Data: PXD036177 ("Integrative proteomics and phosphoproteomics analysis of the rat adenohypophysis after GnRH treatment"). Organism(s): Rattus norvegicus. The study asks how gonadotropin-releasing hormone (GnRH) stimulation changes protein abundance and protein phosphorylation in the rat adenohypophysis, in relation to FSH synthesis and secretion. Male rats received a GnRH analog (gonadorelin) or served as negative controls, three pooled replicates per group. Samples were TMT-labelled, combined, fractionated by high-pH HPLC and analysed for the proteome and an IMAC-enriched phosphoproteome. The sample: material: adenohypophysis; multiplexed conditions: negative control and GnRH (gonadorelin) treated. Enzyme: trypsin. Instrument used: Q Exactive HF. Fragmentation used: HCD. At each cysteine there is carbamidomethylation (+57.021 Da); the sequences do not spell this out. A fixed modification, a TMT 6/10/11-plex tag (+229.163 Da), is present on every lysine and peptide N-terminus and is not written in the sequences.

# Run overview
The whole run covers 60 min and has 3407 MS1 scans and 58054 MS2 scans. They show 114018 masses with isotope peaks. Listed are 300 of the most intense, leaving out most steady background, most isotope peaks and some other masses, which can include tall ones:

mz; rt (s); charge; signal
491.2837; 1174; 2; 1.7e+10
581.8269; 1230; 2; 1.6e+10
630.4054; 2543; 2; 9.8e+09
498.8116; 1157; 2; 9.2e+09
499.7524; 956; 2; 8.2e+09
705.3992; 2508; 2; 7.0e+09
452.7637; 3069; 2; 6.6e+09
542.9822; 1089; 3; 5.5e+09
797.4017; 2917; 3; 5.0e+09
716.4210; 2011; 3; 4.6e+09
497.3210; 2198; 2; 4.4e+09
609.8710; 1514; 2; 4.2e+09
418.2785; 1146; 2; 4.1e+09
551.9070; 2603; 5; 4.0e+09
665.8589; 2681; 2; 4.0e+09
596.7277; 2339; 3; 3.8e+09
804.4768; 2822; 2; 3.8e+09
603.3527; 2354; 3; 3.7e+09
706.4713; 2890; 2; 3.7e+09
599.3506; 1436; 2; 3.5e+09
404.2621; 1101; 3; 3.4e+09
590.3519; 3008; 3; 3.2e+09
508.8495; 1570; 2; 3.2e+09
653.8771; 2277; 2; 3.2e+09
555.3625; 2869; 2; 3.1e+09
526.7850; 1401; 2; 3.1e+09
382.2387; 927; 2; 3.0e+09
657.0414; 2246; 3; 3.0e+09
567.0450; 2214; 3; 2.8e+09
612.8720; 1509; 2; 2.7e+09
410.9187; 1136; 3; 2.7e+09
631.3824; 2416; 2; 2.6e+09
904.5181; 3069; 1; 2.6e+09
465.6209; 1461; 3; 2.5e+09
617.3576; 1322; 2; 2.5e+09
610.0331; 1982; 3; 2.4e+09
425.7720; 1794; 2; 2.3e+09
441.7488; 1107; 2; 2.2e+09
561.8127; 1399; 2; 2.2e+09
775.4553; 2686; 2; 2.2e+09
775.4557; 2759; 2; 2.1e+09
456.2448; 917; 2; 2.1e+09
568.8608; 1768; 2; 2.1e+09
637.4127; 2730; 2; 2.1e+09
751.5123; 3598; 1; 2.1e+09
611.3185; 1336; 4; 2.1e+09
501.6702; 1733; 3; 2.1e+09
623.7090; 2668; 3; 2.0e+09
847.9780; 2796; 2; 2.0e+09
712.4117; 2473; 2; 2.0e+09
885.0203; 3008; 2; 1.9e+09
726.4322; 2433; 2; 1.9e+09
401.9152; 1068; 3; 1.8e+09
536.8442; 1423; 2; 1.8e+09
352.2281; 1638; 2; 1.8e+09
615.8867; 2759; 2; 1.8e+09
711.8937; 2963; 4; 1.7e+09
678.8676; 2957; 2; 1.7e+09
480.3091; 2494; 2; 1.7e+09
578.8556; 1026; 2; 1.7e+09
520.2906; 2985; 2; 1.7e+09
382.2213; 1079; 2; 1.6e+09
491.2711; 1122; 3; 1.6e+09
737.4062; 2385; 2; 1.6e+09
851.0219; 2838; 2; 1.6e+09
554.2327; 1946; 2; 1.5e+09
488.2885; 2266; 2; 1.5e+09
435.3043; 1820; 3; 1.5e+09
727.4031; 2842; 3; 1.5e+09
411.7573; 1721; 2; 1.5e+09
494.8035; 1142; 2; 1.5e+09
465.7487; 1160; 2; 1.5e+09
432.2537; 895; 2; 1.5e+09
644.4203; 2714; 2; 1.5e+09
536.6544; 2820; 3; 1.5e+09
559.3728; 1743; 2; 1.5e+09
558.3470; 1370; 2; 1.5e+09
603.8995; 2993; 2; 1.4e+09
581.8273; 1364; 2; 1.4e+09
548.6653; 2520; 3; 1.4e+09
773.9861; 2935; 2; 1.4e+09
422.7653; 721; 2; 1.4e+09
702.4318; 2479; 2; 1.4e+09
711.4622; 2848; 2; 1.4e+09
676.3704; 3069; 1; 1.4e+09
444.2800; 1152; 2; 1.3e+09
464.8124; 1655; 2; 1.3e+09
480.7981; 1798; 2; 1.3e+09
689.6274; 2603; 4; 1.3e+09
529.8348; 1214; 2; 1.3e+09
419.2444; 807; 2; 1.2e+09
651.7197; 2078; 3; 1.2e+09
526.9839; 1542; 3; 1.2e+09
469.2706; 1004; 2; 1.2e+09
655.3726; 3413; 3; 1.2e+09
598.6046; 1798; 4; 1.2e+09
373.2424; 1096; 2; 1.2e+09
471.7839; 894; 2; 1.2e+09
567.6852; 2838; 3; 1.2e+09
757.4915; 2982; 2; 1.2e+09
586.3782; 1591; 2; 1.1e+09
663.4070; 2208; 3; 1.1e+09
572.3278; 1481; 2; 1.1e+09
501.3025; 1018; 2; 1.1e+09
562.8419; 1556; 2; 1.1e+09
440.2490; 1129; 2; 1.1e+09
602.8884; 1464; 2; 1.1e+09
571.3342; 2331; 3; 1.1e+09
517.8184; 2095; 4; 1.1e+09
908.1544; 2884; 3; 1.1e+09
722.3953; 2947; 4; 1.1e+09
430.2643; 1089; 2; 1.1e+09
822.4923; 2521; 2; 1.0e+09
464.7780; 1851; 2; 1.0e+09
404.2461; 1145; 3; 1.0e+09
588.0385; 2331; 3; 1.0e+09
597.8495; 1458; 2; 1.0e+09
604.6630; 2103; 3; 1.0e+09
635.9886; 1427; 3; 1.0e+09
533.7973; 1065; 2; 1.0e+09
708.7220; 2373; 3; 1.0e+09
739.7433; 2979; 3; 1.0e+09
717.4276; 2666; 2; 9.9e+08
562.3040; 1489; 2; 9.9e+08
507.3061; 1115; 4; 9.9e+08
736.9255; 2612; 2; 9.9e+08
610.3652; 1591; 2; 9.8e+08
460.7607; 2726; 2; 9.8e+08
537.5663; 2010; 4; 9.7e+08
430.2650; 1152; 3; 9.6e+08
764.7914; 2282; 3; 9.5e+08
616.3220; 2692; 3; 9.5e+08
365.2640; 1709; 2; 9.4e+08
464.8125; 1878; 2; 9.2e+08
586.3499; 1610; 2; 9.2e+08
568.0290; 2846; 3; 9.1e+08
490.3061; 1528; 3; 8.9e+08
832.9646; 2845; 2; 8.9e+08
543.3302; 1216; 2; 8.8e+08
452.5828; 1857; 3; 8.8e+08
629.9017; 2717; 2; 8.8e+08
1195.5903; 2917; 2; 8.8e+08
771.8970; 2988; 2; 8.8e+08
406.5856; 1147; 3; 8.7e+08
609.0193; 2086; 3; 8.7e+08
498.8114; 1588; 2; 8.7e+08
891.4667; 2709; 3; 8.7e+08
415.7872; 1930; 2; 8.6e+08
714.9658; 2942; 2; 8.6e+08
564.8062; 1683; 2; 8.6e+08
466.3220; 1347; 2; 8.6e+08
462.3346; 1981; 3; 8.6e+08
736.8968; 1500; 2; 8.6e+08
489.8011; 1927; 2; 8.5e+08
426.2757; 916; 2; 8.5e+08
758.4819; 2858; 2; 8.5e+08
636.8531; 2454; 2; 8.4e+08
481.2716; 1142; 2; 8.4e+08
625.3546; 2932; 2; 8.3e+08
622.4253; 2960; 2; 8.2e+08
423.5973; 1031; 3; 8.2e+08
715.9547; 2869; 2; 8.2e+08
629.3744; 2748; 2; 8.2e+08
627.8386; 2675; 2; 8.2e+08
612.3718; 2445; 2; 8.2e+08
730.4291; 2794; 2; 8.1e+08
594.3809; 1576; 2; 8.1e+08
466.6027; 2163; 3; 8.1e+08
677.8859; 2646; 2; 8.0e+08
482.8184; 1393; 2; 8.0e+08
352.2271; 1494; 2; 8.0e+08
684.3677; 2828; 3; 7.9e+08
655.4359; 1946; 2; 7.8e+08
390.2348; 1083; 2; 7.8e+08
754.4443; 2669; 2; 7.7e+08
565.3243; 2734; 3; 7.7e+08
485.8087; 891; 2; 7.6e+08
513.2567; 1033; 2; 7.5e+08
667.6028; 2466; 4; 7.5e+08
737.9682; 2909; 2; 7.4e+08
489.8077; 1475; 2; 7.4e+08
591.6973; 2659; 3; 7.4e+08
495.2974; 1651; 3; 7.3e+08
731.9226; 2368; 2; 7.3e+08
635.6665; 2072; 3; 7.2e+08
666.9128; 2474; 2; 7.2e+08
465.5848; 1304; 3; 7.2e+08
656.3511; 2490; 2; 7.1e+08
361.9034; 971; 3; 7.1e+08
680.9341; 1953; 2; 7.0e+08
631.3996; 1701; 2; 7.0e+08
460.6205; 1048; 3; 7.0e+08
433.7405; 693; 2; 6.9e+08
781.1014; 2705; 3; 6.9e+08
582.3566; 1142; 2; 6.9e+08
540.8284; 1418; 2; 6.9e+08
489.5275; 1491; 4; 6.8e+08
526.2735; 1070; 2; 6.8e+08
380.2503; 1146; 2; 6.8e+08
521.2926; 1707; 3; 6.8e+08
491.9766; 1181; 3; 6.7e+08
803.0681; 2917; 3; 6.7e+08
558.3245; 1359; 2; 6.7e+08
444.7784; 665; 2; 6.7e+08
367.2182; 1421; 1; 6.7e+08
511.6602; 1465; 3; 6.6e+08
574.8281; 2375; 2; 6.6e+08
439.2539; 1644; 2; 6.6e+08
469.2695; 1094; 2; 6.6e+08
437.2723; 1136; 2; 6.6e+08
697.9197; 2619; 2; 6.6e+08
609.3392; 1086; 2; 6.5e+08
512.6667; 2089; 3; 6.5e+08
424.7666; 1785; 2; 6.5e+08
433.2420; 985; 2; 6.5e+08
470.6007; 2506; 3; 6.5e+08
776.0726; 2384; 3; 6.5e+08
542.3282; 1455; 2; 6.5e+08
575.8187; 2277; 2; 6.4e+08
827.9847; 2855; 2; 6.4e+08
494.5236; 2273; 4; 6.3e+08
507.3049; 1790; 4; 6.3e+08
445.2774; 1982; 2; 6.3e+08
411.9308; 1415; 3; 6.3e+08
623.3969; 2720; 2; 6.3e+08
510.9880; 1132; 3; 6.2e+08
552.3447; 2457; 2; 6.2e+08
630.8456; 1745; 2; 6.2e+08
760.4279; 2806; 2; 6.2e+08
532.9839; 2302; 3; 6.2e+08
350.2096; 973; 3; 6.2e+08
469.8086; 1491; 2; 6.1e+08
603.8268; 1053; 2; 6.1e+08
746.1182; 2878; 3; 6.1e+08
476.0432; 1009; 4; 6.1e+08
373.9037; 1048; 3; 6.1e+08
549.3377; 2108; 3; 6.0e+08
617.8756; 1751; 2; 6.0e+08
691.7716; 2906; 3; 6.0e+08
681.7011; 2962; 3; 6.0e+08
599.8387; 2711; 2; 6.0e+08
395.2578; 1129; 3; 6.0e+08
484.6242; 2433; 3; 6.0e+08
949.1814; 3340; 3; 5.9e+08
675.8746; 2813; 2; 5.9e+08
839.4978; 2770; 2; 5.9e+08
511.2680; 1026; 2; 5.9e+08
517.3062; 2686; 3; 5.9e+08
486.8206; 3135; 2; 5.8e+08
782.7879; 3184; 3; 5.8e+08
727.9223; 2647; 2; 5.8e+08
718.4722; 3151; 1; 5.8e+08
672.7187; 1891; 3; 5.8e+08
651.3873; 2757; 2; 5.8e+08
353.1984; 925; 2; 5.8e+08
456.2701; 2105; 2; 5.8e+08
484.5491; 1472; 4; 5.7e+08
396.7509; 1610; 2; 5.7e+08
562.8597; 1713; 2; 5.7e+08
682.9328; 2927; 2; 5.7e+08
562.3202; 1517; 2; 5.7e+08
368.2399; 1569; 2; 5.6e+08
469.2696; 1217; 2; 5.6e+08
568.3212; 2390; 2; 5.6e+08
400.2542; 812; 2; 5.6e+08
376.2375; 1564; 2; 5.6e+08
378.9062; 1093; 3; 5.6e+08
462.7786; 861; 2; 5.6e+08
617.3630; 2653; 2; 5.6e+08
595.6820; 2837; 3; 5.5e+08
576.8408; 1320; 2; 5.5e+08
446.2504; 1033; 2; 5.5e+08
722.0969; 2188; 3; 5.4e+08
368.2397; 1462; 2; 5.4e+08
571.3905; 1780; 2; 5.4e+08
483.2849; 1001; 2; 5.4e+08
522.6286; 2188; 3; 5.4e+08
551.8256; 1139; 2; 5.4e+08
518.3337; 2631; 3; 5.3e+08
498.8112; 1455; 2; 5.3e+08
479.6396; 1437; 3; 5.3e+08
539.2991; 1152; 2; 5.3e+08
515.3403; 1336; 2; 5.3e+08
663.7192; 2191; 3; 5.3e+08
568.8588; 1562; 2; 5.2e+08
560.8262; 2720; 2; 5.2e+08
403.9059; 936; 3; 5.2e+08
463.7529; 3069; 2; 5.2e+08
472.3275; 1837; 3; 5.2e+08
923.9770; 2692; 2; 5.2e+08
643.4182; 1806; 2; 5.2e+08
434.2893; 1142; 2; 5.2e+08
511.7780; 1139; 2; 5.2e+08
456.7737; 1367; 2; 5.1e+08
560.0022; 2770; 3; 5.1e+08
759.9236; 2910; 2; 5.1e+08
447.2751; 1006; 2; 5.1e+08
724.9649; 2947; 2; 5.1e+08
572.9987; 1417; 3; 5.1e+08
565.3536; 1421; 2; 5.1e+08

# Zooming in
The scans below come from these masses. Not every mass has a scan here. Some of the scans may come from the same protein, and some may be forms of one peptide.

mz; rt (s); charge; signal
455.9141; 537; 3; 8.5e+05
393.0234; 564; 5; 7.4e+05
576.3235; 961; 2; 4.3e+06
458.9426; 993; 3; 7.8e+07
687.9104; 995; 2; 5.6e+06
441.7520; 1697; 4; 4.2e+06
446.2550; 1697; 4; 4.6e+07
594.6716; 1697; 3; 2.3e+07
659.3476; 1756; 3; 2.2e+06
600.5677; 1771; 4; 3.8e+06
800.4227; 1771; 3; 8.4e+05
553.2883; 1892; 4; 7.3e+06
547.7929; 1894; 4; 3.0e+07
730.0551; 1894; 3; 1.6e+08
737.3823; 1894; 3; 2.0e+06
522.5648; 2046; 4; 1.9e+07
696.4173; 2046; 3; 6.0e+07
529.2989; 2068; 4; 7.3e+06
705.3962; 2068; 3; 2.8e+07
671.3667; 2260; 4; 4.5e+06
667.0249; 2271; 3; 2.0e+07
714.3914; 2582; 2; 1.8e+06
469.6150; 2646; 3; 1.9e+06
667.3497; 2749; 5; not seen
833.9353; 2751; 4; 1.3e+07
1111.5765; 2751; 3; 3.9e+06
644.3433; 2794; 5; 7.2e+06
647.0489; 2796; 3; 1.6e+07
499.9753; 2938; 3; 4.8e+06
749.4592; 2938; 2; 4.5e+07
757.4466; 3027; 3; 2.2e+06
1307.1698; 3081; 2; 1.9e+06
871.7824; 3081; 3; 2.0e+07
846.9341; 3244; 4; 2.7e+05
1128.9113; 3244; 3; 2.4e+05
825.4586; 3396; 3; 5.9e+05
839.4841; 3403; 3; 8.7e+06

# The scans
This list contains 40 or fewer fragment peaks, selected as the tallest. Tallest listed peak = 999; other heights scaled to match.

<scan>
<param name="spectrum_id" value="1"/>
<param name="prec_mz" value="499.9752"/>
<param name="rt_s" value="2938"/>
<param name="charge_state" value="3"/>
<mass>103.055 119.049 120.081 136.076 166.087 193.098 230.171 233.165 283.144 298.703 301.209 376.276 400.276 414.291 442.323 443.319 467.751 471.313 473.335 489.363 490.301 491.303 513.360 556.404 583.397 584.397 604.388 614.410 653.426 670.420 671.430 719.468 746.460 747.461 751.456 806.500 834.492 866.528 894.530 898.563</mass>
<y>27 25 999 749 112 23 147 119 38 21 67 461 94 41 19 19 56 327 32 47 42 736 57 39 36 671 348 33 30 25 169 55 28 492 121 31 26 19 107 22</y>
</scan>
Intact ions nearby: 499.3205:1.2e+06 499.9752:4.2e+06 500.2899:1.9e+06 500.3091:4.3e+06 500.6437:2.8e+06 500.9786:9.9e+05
Best candidate: AVALYFIDK, probability 0.99
Interpreted peaks: 120.081 is imm(F); 136.076 is imm(Y); 491.303 is y2; 584.397 is b4; 747.461 is b5; 376.276 is y1; 604.388 is y3; 471.313 is b3; 230.171 is tag ion; 751.456 is y4; 894.530 is b6; 400.276 is b2; 301.209 is b1; 719.468 is a5; 556.404 is a4; 443.319 is a3

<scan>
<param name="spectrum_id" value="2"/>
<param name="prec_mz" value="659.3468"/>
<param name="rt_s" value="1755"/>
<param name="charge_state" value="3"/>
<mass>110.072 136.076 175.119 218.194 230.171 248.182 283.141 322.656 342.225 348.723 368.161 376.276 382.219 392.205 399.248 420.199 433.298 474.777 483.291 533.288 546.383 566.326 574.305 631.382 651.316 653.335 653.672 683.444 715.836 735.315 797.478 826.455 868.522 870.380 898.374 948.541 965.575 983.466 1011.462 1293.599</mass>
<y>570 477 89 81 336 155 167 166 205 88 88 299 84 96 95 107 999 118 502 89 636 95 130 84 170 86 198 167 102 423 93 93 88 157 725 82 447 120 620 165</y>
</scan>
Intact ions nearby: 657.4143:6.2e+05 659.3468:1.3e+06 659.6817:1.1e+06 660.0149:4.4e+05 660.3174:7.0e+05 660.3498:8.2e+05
Best candidate: AGCCGYIPANHLGK, probability 0.99
Interpreted peaks: 433.298 is y2; 898.374 is b6; 546.383 is y3; 1011.462 is b7; 110.072 is imm(H); 483.291 is y7 2+; 136.076 is imm(Y); 965.575 is y7; 735.315 is b5; 230.171 is tag ion; 376.276 is y1; 342.225 is y4 2+; 653.672 is precursor-NH3 3+; 283.141 is internal PAN; 683.444 is y4; 1293.599 is b10; 870.380 is a6; 983.466 is a7; 474.777 is y7-NH3 2+; 420.199 is internal PANH; 715.836 is b11 2+; 399.248 is y5 2+; 797.478 is y5; 533.288 is internal PANHL; 868.522 is y6; 948.541 is y7-NH3

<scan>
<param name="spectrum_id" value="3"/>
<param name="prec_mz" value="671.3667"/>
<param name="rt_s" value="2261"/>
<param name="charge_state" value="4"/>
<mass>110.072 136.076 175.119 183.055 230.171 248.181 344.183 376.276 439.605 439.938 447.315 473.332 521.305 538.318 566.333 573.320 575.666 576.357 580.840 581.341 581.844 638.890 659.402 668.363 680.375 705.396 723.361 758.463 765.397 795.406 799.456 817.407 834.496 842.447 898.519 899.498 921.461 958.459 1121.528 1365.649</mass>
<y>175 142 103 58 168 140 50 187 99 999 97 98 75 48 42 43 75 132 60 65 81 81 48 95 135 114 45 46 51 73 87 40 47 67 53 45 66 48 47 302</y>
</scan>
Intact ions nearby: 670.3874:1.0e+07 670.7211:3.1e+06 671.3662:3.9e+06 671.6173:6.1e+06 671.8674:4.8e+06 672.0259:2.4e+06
Best candidate: EKEKDPFYYDYQTLR, probability 0.99
Interpreted peaks: 439.938 is b5 3+; 1365.649 is y10; 230.171 is tag ion; 136.076 is imm(Y); 680.375 is y5; 175.119 is y1; 668.363 is b10 3+; 521.305 is b7 3+; 575.666 is b8 3+; 795.406 is y6; 765.397 is b12 3+; 958.459 is y7; 659.402 is b5 2+; 1121.528 is y8

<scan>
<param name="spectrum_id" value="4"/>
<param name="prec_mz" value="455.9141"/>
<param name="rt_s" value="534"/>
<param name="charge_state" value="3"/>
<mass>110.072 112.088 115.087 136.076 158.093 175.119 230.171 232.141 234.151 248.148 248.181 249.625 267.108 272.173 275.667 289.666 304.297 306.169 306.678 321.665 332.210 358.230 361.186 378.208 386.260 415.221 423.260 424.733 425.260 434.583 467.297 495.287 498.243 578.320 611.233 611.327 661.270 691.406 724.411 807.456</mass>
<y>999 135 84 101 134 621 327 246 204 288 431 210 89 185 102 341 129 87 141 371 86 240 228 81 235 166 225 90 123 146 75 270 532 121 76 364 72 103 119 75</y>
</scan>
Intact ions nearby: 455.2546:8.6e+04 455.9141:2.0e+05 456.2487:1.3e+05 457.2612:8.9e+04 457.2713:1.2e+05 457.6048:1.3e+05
Best candidate: QHM[+15.9949]LLHEGR, probability 0.99
Interpreted peaks: 110.072 is imm(H); 175.119 is y1; 498.243 is y4; 321.665 is b3 2+; 611.327 is y5; 230.171 is tag ion; 248.148 is b2 2+; 495.287 is b2; 232.141 is y2; 358.230 is b1; 361.186 is y3; 249.625 is y4 2+; 434.583 is precursor-CH4SO 3+; 112.088 is imm(R-NH3); 158.093 is y1-NH3; 724.411 is y6; 691.406 is b4-CH4SO; 267.108 is internal HE; 306.169 is y5 2+; 378.208 is b4 2+; 467.297 is a2

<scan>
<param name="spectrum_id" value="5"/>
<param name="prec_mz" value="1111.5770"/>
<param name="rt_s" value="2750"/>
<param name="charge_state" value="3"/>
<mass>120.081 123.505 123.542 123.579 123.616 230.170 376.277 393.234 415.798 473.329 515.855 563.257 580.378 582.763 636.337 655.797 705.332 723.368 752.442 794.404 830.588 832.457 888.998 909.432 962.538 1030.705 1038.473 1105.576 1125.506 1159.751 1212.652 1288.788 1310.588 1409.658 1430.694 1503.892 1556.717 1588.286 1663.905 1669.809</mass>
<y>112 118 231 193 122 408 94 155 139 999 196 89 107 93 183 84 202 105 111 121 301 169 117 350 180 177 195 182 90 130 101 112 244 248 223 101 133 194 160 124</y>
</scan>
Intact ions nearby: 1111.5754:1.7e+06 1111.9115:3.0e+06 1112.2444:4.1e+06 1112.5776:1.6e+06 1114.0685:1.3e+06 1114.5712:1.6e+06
Best candidate: YGWSADESGQVFICSQEESIKPK, probability 0.99
Interpreted peaks: 473.329 is y2; 230.170 is tag ion; 909.432 is b6; 830.588 is y3; 1409.658 is b11; 1310.588 is b10; 1430.694 is b21 2+; 515.855 is y5 2+; 1038.473 is b7; 636.337 is b3; 1105.576 is precursor-H2O 3+; 962.538 is y12 2+; 1030.705 is y5; 832.457 is y10 2+; 1663.905 is y10; 393.234 is b1; 415.798 is y3 2+; 1556.717 is b12; 1159.751 is y6; 1669.809 is b13; 794.404 is b5; 888.998 is y11 2+; 1288.788 is y7; 120.081 is imm(F); 752.442 is y9 2+; 580.378 is y6 2+; 723.368 is b4; 1212.652 is y17 2+; 1503.892 is y9; 376.277 is y1; 1125.506 is b8

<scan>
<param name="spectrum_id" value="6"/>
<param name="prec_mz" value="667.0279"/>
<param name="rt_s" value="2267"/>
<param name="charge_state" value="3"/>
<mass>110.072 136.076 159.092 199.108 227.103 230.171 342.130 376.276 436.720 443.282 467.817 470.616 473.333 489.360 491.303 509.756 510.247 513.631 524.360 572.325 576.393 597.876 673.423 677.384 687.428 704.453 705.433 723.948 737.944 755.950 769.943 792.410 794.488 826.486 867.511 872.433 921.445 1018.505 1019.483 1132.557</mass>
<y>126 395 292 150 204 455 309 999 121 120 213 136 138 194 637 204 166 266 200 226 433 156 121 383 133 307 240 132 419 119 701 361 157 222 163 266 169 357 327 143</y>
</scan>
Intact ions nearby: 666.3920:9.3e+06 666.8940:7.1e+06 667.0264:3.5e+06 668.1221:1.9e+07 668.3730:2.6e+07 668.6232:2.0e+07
Best candidate: NVEGQDM[+15.9949]LYQSLK, probability 0.99
Interpreted peaks: 376.276 is y1; 230.171 is tag ion; 576.393 is y3; 136.076 is imm(Y); 704.453 is y4; 872.433 is b6; 572.325 is b3; 489.360 is y2; 867.511 is y5; 1132.557 is b8; 687.428 is y4-NH3; 443.282 is b2

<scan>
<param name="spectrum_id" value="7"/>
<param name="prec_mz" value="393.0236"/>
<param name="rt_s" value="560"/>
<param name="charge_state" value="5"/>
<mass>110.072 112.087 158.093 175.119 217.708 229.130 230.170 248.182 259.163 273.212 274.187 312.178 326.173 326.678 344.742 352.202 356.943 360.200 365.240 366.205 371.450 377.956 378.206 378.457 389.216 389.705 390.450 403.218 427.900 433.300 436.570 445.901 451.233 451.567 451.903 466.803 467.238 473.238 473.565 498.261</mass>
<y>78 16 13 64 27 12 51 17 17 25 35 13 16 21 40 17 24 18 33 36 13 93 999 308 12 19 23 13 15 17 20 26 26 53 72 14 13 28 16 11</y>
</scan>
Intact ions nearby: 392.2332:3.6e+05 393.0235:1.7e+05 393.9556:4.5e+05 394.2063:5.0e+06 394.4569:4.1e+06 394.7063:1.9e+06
Best candidate: TKPFQHHTHDVR, probability 0.90
Interpreted peaks: 110.072 is imm(H); 175.119 is y1; 230.170 is tag ion; 344.742 is b2 2+; 274.187 is y2; 112.087 is imm(R-NH3); 466.803 is b4 2+; 158.093 is y1-NH3; 389.216 is y3

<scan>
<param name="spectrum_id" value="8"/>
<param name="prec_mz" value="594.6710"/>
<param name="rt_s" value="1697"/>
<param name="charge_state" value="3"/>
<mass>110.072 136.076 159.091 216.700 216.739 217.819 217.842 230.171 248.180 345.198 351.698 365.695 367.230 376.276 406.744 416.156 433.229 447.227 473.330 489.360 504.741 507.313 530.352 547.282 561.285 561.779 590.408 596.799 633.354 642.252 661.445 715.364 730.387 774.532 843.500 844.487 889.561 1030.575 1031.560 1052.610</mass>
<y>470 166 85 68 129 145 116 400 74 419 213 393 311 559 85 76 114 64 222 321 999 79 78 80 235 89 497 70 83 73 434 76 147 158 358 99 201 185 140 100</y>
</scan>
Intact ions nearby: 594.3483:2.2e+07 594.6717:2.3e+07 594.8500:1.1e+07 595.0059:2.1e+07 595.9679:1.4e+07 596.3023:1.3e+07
Best candidate: HPEHYDLATLK, probability 0.99
Interpreted peaks: 504.741 is b6 2+; 376.276 is y1; 590.408 is y3; 110.072 is imm(H); 661.445 is y4; 230.171 is tag ion; 365.695 is b4 2+; 489.360 is y2; 367.230 is b1; 561.285 is b7 2+; 889.561 is y6; 136.076 is imm(Y); 774.532 is y5; 730.387 is b4; 1052.610 is y7; 416.156 is internal HYD; 642.252 is internal PEHYD; 596.799 is b8 2+; 447.227 is b5 2+

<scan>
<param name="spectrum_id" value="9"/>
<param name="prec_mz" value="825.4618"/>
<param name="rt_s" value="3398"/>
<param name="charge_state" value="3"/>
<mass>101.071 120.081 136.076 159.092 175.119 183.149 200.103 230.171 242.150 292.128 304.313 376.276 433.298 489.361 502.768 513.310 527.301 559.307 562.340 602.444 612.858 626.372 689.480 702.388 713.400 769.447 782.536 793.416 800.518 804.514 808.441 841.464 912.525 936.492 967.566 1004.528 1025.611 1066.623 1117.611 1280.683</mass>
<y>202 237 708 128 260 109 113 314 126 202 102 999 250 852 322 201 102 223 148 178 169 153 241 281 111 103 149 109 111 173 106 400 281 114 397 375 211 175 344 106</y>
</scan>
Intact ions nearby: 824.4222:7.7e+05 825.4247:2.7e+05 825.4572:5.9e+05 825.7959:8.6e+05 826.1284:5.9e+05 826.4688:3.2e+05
Best candidate: APEVSQYIYQVYDSILK, probability 0.99
Interpreted peaks: 376.276 is y1; 489.361 is y2; 136.076 is imm(Y); 841.464 is b6; 967.566 is y6; 1004.528 is b7; 1117.611 is b8; 230.171 is tag ion; 689.480 is y4; 101.071 is imm(Q); 292.128 is internal QY; 602.444 is y3; 1066.623 is y7; 804.514 is y5; 626.372 is b4; 713.400 is b5; 1280.683 is b9; 527.301 is b3

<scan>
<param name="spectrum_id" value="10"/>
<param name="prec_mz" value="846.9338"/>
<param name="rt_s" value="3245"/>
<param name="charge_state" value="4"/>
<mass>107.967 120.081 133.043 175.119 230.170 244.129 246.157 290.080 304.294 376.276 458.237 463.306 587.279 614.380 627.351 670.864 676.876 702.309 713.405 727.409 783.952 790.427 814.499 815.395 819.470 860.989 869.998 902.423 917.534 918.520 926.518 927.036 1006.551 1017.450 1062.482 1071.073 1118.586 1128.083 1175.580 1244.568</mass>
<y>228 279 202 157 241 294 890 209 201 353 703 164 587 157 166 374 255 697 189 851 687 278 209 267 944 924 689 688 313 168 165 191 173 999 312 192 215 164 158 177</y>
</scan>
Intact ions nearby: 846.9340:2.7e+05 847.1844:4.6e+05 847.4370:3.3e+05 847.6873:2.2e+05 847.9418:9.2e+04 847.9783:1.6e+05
Best candidate: YPNKYESIIATLCENLDSLDEPDAR, probability 0.98
Interpreted peaks: 1017.450 is y9; 819.470 is b10 2+; 860.989 is b11-H2O 2+; 246.157 is y2; 727.409 is b8 2+; 458.237 is y4; 702.309 is y6; 869.998 is b11 2+; 902.423 is y8; 783.952 is b9 2+; 587.279 is y5; 670.864 is b7 2+; 917.534 is b12-H2O 2+; 815.395 is y7; 230.170 is tag ion; 290.080 is internal CE; 133.043 is imm(C(cam)); 1071.073 is b14 2+; 1244.568 is y11; 1006.551 is b13 2+; 627.351 is b6 2+; 175.119 is y1

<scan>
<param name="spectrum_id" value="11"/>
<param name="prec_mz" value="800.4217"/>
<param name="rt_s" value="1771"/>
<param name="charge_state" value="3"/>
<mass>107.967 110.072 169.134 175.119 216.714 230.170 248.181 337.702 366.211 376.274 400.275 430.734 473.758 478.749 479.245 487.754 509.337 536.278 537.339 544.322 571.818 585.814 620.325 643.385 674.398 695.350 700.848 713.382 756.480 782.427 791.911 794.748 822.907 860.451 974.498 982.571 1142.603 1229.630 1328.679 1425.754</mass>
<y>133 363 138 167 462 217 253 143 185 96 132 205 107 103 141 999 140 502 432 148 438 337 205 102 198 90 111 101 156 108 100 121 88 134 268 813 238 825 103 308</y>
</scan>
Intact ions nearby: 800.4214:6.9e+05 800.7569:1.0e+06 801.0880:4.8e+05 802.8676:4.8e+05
Best candidate: VAHHGENPVSCPELVQQLR, probability 0.99
Interpreted peaks: 487.754 is b7 2+; 1229.630 is y10; 982.571 is y8; 536.278 is b8 2+; 537.339 is b3; 110.072 is imm(H); 585.814 is b9 2+; 1425.754 is y12; 974.498 is b7; 1142.603 is y9; 230.170 is tag ion; 430.734 is b6 2+; 620.325 is b10-H2O 2+; 674.398 is b4; 366.211 is b5 2+; 175.119 is y1; 756.480 is y6; 544.322 is y4; 337.702 is b4 2+; 479.245 is b7-NH3 2+; 509.337 is a3; 860.451 is b6; 400.275 is b2; 794.748 is precursor-NH3 3+; 478.749 is b7-H2O 2+; 1328.679 is y11; 643.385 is y5; 713.382 is y12 2+

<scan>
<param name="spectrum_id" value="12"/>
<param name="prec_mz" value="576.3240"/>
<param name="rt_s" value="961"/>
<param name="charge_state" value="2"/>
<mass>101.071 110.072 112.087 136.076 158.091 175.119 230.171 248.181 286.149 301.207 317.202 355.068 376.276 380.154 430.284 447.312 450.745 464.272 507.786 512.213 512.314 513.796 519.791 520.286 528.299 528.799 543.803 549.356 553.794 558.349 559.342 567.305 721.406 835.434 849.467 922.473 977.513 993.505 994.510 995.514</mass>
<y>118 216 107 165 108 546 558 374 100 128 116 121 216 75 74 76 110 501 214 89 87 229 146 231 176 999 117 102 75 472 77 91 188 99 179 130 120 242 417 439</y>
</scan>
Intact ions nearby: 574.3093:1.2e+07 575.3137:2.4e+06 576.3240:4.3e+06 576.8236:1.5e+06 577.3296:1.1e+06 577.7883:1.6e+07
Best candidate: SLQYQQR, probability 0.99
Interpreted peaks: 230.171 is tag ion; 175.119 is y1; 558.349 is b3; 721.406 is b4; 849.467 is b5; 136.076 is imm(Y); 977.513 is b6; 101.071 is imm(Q); 317.202 is b1; 158.091 is y1-NH3; 112.087 is imm(R-NH3); 286.149 is y2-NH3; 835.434 is y6; 430.284 is b2

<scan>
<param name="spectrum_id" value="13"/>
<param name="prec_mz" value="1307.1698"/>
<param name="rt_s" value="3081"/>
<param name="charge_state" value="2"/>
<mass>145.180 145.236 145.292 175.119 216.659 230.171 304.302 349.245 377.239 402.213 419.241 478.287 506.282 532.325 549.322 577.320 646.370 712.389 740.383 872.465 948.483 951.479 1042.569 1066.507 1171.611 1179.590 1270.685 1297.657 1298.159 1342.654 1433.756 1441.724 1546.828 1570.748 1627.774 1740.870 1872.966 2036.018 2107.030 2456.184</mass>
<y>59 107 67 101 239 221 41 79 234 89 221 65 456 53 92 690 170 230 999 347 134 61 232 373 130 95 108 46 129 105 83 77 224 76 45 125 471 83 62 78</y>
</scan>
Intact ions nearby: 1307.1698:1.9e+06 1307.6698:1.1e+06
Best candidate: FEAYPNDLYVEGLPENIPFR picked at isotope +1, probability 0.99
Interpreted peaks: 740.383 is b4; 577.320 is b3; 1872.966 is y16; 506.282 is b2; 1066.507 is b7; 872.465 is y7; 377.239 is b1; 1042.569 is y9; 712.389 is a4; 1546.828 is y13; 419.241 is y3; 230.171 is tag ion; 646.370 is y5; 1171.611 is y10; 1298.159 is precursor-NH3 2+; 1740.870 is b13; 1270.685 is y11; 1342.654 is b9; 175.119 is y1; 1179.590 is b8; 549.322 is a3; 402.213 is y3-NH3; 1433.756 is y12; 2036.018 is y17; 349.245 is a1; 1441.724 is b10; 478.287 is a2; 951.479 is b6; 532.325 is y4; 1297.657 is precursor-H2O 2+; 1627.774 is b12

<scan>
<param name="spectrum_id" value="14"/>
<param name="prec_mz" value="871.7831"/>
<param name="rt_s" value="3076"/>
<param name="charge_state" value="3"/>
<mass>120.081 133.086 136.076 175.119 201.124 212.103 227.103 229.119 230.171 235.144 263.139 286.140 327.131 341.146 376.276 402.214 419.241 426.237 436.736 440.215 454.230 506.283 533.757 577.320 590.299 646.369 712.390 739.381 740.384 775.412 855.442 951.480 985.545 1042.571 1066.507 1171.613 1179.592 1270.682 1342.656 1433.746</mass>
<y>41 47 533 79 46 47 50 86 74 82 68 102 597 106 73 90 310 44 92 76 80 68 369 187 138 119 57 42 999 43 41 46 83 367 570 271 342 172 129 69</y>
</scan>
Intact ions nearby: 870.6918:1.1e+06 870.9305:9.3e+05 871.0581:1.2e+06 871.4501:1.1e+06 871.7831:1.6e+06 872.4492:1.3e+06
Best candidate: FEAYPNDLYVEGLPENIPFR picked at isotope +1, probability 0.99
Interpreted peaks: 740.384 is b4; 327.131 is internal PND; 1066.507 is b7; 136.076 is imm(Y); 1042.571 is y9; 1179.592 is b8; 419.241 is y3; 1171.613 is y10; 577.320 is b3; 1270.682 is y11; 1342.656 is b9; 646.369 is y5; 341.146 is internal PEN; 286.140 is internal VEG; 436.736 is y7 2+; 402.214 is y3-NH3; 229.119 is internal DL; 985.545 is y8; 235.144 is internal YV-CO; 454.230 is internal LPEN; 175.119 is y1; 440.215 is internal PNDL; 230.171 is tag ion; 1433.746 is y12; 263.139 is internal YV; 506.283 is b2; 712.390 is a4; 227.103 is internal PE; 212.103 is internal PN; 201.124 is internal DL-CO; 951.480 is b6; 775.412 is y6; 120.081 is imm(F); 855.442 is y7-NH3

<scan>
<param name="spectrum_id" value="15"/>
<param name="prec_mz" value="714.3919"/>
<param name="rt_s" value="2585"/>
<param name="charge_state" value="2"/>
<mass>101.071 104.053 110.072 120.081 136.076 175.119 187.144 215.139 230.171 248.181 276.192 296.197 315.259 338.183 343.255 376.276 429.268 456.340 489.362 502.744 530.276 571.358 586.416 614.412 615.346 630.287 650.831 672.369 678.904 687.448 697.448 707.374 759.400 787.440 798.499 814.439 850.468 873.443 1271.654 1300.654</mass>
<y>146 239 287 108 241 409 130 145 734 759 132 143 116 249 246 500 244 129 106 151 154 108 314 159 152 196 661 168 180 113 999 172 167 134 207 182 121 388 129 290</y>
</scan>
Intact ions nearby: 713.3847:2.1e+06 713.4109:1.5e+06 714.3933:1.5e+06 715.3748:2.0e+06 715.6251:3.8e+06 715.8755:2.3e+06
Best candidate: ILLNDYEYR, probability 0.99
Interpreted peaks: 230.171 is tag ion; 175.119 is y1; 338.183 is y2; 343.255 is b1; 136.076 is imm(Y); 798.499 is b5; 630.287 is y4; 456.340 is b2; 315.259 is a1

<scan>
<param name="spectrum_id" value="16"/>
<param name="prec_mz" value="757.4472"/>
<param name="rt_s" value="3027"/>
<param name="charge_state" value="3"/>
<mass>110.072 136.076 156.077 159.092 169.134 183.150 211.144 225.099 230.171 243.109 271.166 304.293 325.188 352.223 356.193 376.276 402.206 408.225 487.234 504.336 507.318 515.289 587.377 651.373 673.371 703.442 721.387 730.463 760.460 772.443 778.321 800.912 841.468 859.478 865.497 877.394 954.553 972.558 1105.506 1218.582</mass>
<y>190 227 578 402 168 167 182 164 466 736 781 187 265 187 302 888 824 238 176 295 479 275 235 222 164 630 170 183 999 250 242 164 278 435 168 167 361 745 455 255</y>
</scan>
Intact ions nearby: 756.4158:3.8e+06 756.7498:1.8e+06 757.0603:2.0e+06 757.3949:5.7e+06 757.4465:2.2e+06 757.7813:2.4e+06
Best candidate: QSIDVSLPLNTLGPVMK, probability 0.99
Interpreted peaks: 760.460 is y5; 376.276 is y1; 972.558 is b7; 703.442 is y4; 507.318 is y2; 230.171 is tag ion; 859.478 is b6; 954.553 is b7-H2O; 841.468 is b6-H2O; 325.188 is internal PLN; 772.443 is b5; 352.223 is y4 2+; 673.371 is b4

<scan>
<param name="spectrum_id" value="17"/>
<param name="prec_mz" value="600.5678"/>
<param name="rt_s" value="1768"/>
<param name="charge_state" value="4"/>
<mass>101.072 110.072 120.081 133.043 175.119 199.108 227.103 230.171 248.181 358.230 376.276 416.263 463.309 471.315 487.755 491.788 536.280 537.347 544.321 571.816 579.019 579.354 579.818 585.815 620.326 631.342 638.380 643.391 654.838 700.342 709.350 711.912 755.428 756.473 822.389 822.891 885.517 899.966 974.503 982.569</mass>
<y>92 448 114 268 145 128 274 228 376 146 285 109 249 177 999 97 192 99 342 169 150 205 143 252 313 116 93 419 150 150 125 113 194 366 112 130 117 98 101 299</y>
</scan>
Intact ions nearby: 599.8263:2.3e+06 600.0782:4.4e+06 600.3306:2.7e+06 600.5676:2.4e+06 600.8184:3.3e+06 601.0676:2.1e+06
The same neutral mass as scan 11, in a different charge state and at about the same time. Recurring here: scan 11's b7 2+, b8 2+, b9 2+, y1, y4, y5, y6 and y8.
Best candidate: VAHHGENPVSCPELVQQLR, probability 0.99
Interpreted peaks: 487.755 is b7 2+; 110.072 is imm(H); 643.391 is y5; 756.473 is y6; 544.321 is y4; 620.326 is b10-H2O 2+; 982.569 is y8; 227.103 is internal PE; 133.043 is imm(C(cam)); 585.815 is b9 2+; 230.171 is tag ion; 536.280 is b8 2+; 700.342 is b11-H2O 2+; 175.119 is y1; 822.891 is b13 2+ 13C; 199.108 is internal PE-CO; 709.350 is b11 2+; 885.517 is y7; 822.389 is b13 2+; 416.263 is y3; 974.503 is b7; 491.788 is y8 2+; 101.072 is imm(Q)

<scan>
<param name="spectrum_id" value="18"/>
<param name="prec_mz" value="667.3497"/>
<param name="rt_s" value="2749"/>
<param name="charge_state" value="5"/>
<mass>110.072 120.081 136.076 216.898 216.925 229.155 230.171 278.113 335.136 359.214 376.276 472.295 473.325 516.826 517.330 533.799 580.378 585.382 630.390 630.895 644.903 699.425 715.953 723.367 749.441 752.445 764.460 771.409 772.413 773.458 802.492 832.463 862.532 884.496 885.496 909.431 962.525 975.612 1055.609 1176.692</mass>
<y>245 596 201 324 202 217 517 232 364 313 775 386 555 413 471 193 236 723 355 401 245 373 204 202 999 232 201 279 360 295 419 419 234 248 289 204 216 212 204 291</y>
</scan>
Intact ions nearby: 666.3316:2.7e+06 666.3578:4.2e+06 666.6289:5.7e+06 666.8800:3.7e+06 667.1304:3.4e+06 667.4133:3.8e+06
Same neutral mass as scan 5, at another charge and at about the same time. Recurring here: that scan's b4, b6, y1, y2, y6 2+, y9 2+, y10 2+ and y12 2+.
Best candidate: YGWSADESGQVFICSQEESIKPK, probability 0.90
Interpreted peaks: 376.276 is y1; 120.081 is imm(F); 473.325 is y2; 230.171 is tag ion; 832.463 is y10 2+; 644.903 is y7 2+; 580.378 is y6 2+; 752.445 is y9 2+; 962.525 is y12 2+; 909.431 is b6; 723.367 is b4; 136.076 is imm(Y)

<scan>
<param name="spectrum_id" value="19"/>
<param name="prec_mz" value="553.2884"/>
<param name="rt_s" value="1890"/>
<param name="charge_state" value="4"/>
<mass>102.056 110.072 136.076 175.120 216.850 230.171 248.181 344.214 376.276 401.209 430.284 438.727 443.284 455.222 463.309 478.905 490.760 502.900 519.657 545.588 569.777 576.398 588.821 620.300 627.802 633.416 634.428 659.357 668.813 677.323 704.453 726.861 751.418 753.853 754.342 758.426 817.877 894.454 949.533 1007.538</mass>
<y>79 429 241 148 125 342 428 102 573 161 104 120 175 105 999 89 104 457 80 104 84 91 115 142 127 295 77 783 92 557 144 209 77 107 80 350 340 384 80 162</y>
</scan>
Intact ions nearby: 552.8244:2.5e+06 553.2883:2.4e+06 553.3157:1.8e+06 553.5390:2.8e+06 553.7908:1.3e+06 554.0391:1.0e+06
Best candidate: NVTDVVNTCHDAGISK, carrying a sodium ion in place of a proton (+21.982 Da) at an undetermined site, probability 0.90
Interpreted peaks: 463.309 is y2; 659.357 is b4; 376.276 is y1; 677.323 is y10 2+; 110.072 is imm(H); 758.426 is b5; 230.171 is tag ion; 817.877 is b13 2+; 633.416 is y4; 726.861 is y11 2+; 443.284 is b2; 704.453 is y5; 620.300 is y9 2+; 753.853 is b11 2+; 344.214 is b1; 668.813 is y10-NH3 2+; 576.398 is y3; 569.777 is y8 2+

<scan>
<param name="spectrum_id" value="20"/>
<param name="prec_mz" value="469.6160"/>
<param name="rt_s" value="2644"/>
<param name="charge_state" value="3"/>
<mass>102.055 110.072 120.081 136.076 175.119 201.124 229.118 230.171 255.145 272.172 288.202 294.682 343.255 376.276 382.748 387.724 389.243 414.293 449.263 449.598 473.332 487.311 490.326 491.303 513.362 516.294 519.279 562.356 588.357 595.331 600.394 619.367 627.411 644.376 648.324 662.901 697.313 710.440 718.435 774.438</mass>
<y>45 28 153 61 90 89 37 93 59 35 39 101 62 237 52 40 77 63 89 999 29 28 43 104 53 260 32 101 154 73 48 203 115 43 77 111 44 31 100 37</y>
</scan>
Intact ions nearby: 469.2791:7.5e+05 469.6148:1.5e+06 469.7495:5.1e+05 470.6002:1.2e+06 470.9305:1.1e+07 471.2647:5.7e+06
Best candidate: LFEVTPDK, probability 0.99
Interpreted peaks: 376.276 is y1; 619.367 is b3; 588.357 is y3; 120.081 is imm(F); 491.303 is y2; 294.682 is y3 2+; 718.435 is b4; 230.171 is tag ion; 343.255 is b1; 102.055 is imm(E); 490.326 is b2

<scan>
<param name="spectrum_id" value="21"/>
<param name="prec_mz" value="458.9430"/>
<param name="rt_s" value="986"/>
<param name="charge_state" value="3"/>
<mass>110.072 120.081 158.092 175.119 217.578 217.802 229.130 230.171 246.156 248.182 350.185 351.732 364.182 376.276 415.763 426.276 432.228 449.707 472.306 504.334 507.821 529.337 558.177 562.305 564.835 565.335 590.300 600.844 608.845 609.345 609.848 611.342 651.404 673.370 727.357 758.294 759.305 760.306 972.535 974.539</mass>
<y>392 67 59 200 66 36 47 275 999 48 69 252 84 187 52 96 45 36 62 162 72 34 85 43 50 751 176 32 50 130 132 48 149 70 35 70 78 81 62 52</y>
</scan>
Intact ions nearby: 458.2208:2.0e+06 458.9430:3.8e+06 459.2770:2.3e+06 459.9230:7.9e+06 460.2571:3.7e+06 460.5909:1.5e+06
Best candidate: KDQLADAR, probability 0.99
Interpreted peaks: 246.156 is y2; 565.335 is b6 2+; 230.171 is tag ion; 351.732 is b2 2+; 175.119 is y1; 507.821 is b5 2+; 673.370 is y6; 472.306 is b4 2+; 158.092 is y1-NH3; 415.763 is b3 2+; 229.130 is y2-NH3; 432.228 is y4

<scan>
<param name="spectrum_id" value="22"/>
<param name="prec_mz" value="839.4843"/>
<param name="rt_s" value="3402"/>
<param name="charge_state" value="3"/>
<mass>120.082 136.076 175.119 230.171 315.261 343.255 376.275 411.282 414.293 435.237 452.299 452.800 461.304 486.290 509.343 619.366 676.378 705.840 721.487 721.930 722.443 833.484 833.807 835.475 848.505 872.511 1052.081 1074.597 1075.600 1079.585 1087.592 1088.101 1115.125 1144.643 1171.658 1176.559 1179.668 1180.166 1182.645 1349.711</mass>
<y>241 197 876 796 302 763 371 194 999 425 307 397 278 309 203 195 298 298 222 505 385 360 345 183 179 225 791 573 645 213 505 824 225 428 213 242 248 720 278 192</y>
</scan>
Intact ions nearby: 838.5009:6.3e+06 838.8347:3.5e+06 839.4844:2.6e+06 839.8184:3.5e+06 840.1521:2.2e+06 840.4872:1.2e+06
Best candidate: LAPPLVTLLSGEPEVQYVALR, carrying a sodium ion in place of a proton (+21.982 Da) at an undetermined site, probability 0.40
Interpreted peaks: 414.293 is b2; 175.119 is y1; 1088.101 is y20 2+ 13C; 230.171 is tag ion; 1052.081 is y19 2+; 343.255 is b1; 1075.600 is y9 13C; 1074.597 is y9; 1087.592 is y20 2+; 833.484 is precursor-H2O 3+; 833.807 is precursor-NH3 3+; 315.261 is a1; 721.487 is b5; 136.076 is imm(Y); 848.505 is y7

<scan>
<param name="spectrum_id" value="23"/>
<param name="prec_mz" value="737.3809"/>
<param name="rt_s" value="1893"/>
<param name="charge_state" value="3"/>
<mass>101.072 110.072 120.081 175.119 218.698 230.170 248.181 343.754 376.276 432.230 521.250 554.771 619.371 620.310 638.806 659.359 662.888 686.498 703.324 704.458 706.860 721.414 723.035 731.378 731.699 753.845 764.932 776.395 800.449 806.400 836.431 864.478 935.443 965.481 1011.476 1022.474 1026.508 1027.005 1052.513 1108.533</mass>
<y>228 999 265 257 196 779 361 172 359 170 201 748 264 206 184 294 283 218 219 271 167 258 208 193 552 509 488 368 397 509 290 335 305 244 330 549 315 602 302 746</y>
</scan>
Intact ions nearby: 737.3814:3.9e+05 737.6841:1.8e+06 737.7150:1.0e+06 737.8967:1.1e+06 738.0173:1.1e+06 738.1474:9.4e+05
The same neutral mass and time as scan 19, whose b4, b11 2+, y5 and y9 2+ recur. So it is probably the same peptide, although on its own this scan gives no match.
Best candidate: none found

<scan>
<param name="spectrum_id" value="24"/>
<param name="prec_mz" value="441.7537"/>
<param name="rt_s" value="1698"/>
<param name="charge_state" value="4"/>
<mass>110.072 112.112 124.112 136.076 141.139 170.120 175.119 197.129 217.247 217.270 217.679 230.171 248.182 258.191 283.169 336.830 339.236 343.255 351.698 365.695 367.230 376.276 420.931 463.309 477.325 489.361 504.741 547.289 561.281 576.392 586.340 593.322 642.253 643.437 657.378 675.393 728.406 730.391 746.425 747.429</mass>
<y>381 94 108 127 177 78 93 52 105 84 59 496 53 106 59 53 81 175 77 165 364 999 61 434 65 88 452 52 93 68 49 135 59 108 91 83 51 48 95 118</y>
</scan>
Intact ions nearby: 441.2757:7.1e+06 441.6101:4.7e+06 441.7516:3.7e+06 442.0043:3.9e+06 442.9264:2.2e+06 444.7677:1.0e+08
Compared with scan 8, this peptide measures about 18.01 Da lighter. Shared peaks include scan 8's b1, b4, b4 2+, b6 2+, b7 2+, y1 and y2. Shifted by that mass: that scan's y4 to 643.437.
Best candidate: HPEHYDLAT[-18.0106]LK, probability 0.85
Interpreted peaks: 376.276 is y1; 230.171 is tag ion; 504.741 is b6 2+; 110.072 is imm(H); 367.230 is b1; 365.695 is b4 2+; 593.322 is b3; 136.076 is imm(Y); 643.437 is y4; 561.281 is b7 2+; 489.361 is y2; 339.236 is a1; 642.253 is internal PEHYD; 336.830 is b6 3+; 197.129 is internal T[-18.0106]L; 586.340 is y8 2+; 730.391 is b4

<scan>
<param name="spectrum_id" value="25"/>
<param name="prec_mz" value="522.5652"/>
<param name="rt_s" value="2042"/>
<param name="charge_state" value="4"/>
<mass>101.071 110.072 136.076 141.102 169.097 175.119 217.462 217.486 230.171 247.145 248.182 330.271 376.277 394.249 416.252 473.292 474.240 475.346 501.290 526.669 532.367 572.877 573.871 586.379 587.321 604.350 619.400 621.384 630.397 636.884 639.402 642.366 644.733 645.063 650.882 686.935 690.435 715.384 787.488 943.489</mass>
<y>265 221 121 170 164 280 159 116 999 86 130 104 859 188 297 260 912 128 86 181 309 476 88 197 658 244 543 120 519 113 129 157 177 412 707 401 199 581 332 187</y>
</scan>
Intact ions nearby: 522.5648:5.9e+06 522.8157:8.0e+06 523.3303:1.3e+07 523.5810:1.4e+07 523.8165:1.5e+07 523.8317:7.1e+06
Best candidate: EDLQLDKPASGVK, probability 0.99
Interpreted peaks: 230.171 is tag ion; 474.240 is b2; 376.277 is y1; 650.882 is b7 2+; 587.321 is b3; 715.384 is b4; 619.400 is y4; 630.397 is y8 2+; 572.877 is y7 2+; 686.935 is y9 2+; 787.488 is y6; 532.367 is y3; 101.071 is imm(Q); 473.292 is internal DK; 690.435 is y5; 586.379 is internal LDK; 394.249 is y6 2+; 943.489 is b6; 141.102 is internal PA-CO; 169.097 is internal PA; 642.366 is b7-NH3 2+; 475.346 is y2; 621.384 is y8-H2O 2+

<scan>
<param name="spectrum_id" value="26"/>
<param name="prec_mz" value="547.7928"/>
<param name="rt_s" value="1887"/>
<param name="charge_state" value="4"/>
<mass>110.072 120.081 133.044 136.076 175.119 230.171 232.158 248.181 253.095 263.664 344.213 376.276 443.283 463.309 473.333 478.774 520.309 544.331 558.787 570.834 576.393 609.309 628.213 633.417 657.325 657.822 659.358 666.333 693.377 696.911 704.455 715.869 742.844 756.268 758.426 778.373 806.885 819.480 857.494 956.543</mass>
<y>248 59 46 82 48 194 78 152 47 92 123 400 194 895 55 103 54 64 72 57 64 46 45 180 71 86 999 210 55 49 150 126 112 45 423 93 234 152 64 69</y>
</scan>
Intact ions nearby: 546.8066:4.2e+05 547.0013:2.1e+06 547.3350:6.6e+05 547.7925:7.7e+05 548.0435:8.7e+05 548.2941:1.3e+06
Relative to scan 19, the neutral mass is about 21.98 Da lighter. Recurring here: that scan's b2, b4, b5, y1, y2, y3, y4 and y5. Moved by the same mass, divided by the ion's charge: scan 19's b13 2+ to 806.885, y8 2+ to 558.787, y9 2+ to 609.309, y10 2+ to 666.333, y11 2+ to 715.869.
Best candidate: NVTDVVNTCHDAGISK, probability 0.99
Interpreted peaks: 659.358 is b4; 463.309 is y2; 758.426 is b5; 376.276 is y1; 110.072 is imm(H); 806.885 is b13 2+; 666.333 is y10 2+; 230.171 is tag ion; 443.283 is b2; 633.417 is y4; 819.480 is y6; 704.455 is y5; 715.869 is y11 2+; 344.213 is b1; 478.774 is y7 2+; 778.373 is b12 2+; 657.822 is y10-NH3 2+; 232.158 is y2 2+; 558.787 is y8 2+; 657.325 is y10-H2O 2+; 956.543 is y7; 576.393 is y3; 857.494 is b6; 544.331 is b3; 253.095 is internal HD; 609.309 is y9 2+; 133.044 is imm(C(cam))

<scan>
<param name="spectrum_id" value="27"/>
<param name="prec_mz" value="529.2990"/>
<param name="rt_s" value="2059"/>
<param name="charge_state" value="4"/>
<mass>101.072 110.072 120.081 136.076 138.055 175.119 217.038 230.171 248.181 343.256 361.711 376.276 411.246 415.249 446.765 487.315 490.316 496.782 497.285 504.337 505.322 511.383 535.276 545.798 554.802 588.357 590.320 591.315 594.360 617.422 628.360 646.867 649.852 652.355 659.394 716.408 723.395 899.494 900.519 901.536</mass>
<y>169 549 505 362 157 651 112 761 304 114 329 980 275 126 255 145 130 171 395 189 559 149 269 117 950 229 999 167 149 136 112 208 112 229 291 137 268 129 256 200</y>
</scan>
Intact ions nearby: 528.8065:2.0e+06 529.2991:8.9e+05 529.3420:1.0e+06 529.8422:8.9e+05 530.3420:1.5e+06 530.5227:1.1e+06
Best candidate: GLGHQVATDALVAM[+15.9949]EK, probability 0.99
Interpreted peaks: 590.320 is b10 2+; 376.276 is y1; 554.802 is b9 2+; 230.171 is tag ion; 505.322 is y2; 110.072 is imm(H); 497.285 is b8 2+; 361.711 is b5 2+; 659.394 is y4-CH4SO; 411.246 is b6 2+; 723.395 is y4; 446.765 is b7 2+; 652.355 is y3; 588.357 is y3-CH4SO; 646.867 is b11 2+; 101.072 is imm(Q); 594.360 is b4; 487.315 is y2-H2O; 545.798 is b9-H2O 2+

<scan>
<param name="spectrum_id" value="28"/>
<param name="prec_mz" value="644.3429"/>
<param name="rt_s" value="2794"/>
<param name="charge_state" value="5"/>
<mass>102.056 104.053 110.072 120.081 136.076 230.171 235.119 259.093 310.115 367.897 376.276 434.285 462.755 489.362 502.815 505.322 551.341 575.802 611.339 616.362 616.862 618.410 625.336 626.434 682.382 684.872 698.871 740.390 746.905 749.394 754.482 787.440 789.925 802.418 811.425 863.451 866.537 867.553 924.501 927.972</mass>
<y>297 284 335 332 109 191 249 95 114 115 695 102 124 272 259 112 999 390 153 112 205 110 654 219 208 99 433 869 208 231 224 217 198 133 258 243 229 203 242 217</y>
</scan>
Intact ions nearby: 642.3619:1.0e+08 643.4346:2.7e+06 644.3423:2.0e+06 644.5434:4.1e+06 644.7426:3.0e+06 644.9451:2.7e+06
Best candidate: TEVVEHPEVFTVEEMMPHIQHLK, probability 0.99
Interpreted peaks: 551.341 is y7 2+; 740.390 is b11-H2O 2+; 376.276 is y1; 625.336 is b9 2+; 698.871 is b10 2+; 575.802 is b8 2+; 110.072 is imm(H); 120.081 is imm(F); 102.056 is imm(E); 104.053 is imm(M); 489.362 is y2; 502.815 is y6 2+; 811.425 is y11 2+; 235.119 is internal HP; 863.451 is b13 2+; 924.501 is b6; 749.394 is b11 2+; 754.482 is y4; 927.972 is b14 2+; 787.440 is b5; 746.905 is y10 2+; 682.382 is y9 2+; 616.862 is y8 2+; 789.925 is b12-H2O 2+; 230.171 is tag ion; 802.418 is y11-H2O 2+; 462.755 is b6 2+; 367.897 is y7 3+; 434.285 is y5 2+; 259.093 is internal EE

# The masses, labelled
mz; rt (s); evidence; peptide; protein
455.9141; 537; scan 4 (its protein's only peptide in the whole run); QHM[+15.9949]LLHEGR; B3galt6 (rests on one peptide)
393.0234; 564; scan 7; TKPFQHHTHDVR; Utp4
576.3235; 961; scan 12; SLQYQQR; Tut1
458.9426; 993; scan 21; KDQLADAR; Top1
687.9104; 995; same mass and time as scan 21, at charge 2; KDQLADAR; Top1
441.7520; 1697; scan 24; HPEHYDLAT[-18.0106]LK; Gtf2i
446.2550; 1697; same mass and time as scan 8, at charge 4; HPEHYDLATLK; Gtf2i
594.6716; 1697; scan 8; HPEHYDLATLK; Gtf2i
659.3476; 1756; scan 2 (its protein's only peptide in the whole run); AGCCGYIPANHLGK; Prmt2 (rests on one peptide)
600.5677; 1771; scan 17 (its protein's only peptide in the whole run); VAHHGENPVSCPELVQQLR; Med1 (rests on one peptide)
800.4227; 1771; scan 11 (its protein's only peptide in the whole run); VAHHGENPVSCPELVQQLR; Med1 (rests on one peptide)
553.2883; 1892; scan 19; NVTDVVNTCHDAGISK with a sodium ion in place of a proton (+21.982 Da); the site is not settled; Rtcb
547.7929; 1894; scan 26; NVTDVVNTCHDAGISK; Rtcb
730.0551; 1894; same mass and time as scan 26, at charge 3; NVTDVVNTCHDAGISK; Rtcb
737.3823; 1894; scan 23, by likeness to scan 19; NVTDVVNTCHDAGISK + a sodium ion in place of a proton (+21.982 Da) (site open); Rtcb
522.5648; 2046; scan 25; EDLQLDKPASGVK; Gtf2i
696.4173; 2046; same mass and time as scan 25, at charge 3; EDLQLDKPASGVK; Gtf2i
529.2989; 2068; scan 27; GLGHQVATDALVAM[+15.9949]EK; Rtcb
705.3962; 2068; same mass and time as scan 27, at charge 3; GLGHQVATDALVAM[+15.9949]EK; Rtcb
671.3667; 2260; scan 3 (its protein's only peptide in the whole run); EKEKDPFYYDYQTLR; Fxyd6 (rests on one peptide)
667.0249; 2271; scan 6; NVEGQDM[+15.9949]LYQSLK; Ap2b1
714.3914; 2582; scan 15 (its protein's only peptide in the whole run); ILLNDYEYR; Ssx2ip (rests on one peptide)
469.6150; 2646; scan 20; LFEVTPDK; Utp4
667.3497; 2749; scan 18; YGWSADESGQVFICSQEESIKPK; Eif3k
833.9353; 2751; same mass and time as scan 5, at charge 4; YGWSADESGQVFICSQEESIKPK; Eif3k
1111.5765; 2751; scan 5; YGWSADESGQVFICSQEESIKPK; Eif3k
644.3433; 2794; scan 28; TEVVEHPEVFTVEEMMPHIQHLK; Prorsd1
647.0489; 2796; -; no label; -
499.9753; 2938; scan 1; AVALYFIDK; Top1 (or a close relative)
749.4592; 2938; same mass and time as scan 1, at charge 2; AVALYFIDK; Top1 (or a close relative)
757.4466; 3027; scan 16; QSIDVSLPLNTLGPVMK; Ap2b1
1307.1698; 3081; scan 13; FEAYPNDLYVEGLPENIPFR picked at isotope +1; Gtf2i
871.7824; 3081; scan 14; FEAYPNDLYVEGLPENIPFR picked at isotope +1; Gtf2i
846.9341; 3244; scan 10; YPNKYESIIATLCENLDSLDEPDAR; Ap2b1
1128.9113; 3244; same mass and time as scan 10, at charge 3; YPNKYESIIATLCENLDSLDEPDAR; Ap2b1
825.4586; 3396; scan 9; APEVSQYIYQVYDSILK; Ap2b1
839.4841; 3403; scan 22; LAPPLVTLLSGEPEVQYVALR and a sodium ion in place of a proton (+21.982 Da), position not fixed by the fragments (only a guess); Ap2b1, if the peptide is right

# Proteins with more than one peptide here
- Scans 1 and 21: 2 peptides of DNA topoisomerase 1 (Top1, Q9WUL0). These scans cover residues 478-486 and 657-664 of its 767 residues. 1 of the peptides could also come from a close relative.
- Scans 6, 9, 10 and 16: 4 peptides of AP-2 complex subunit beta (Ap2b1, P62944). These scans cover residues 421-445, 780-796, 880-892 and 920-936 of its 937 residues. Scan 22 may belong here too.
- Scans 7 and 20: 2 peptides of U3 small nucleolar RNA-associated protein 4 homolog (Utp4, Q5I0C9). These scans cover residues 127-134 and 280-291 of its 686 residues.
- Scans 8, 13, 14, 24 and 25: 3 peptides of General transcription factor II-I (Gtf2i, Q5U2Y1). These scans cover residues 161-171, 425-437 and 476-495 of its 979 residues.
- Scans 19, 26 and 27: 2 peptides of RNA-splicing ligase RtcB homolog (Rtcb, Q6AYT3). These scans cover residues 264-279 and 477-492 of its 505 residues.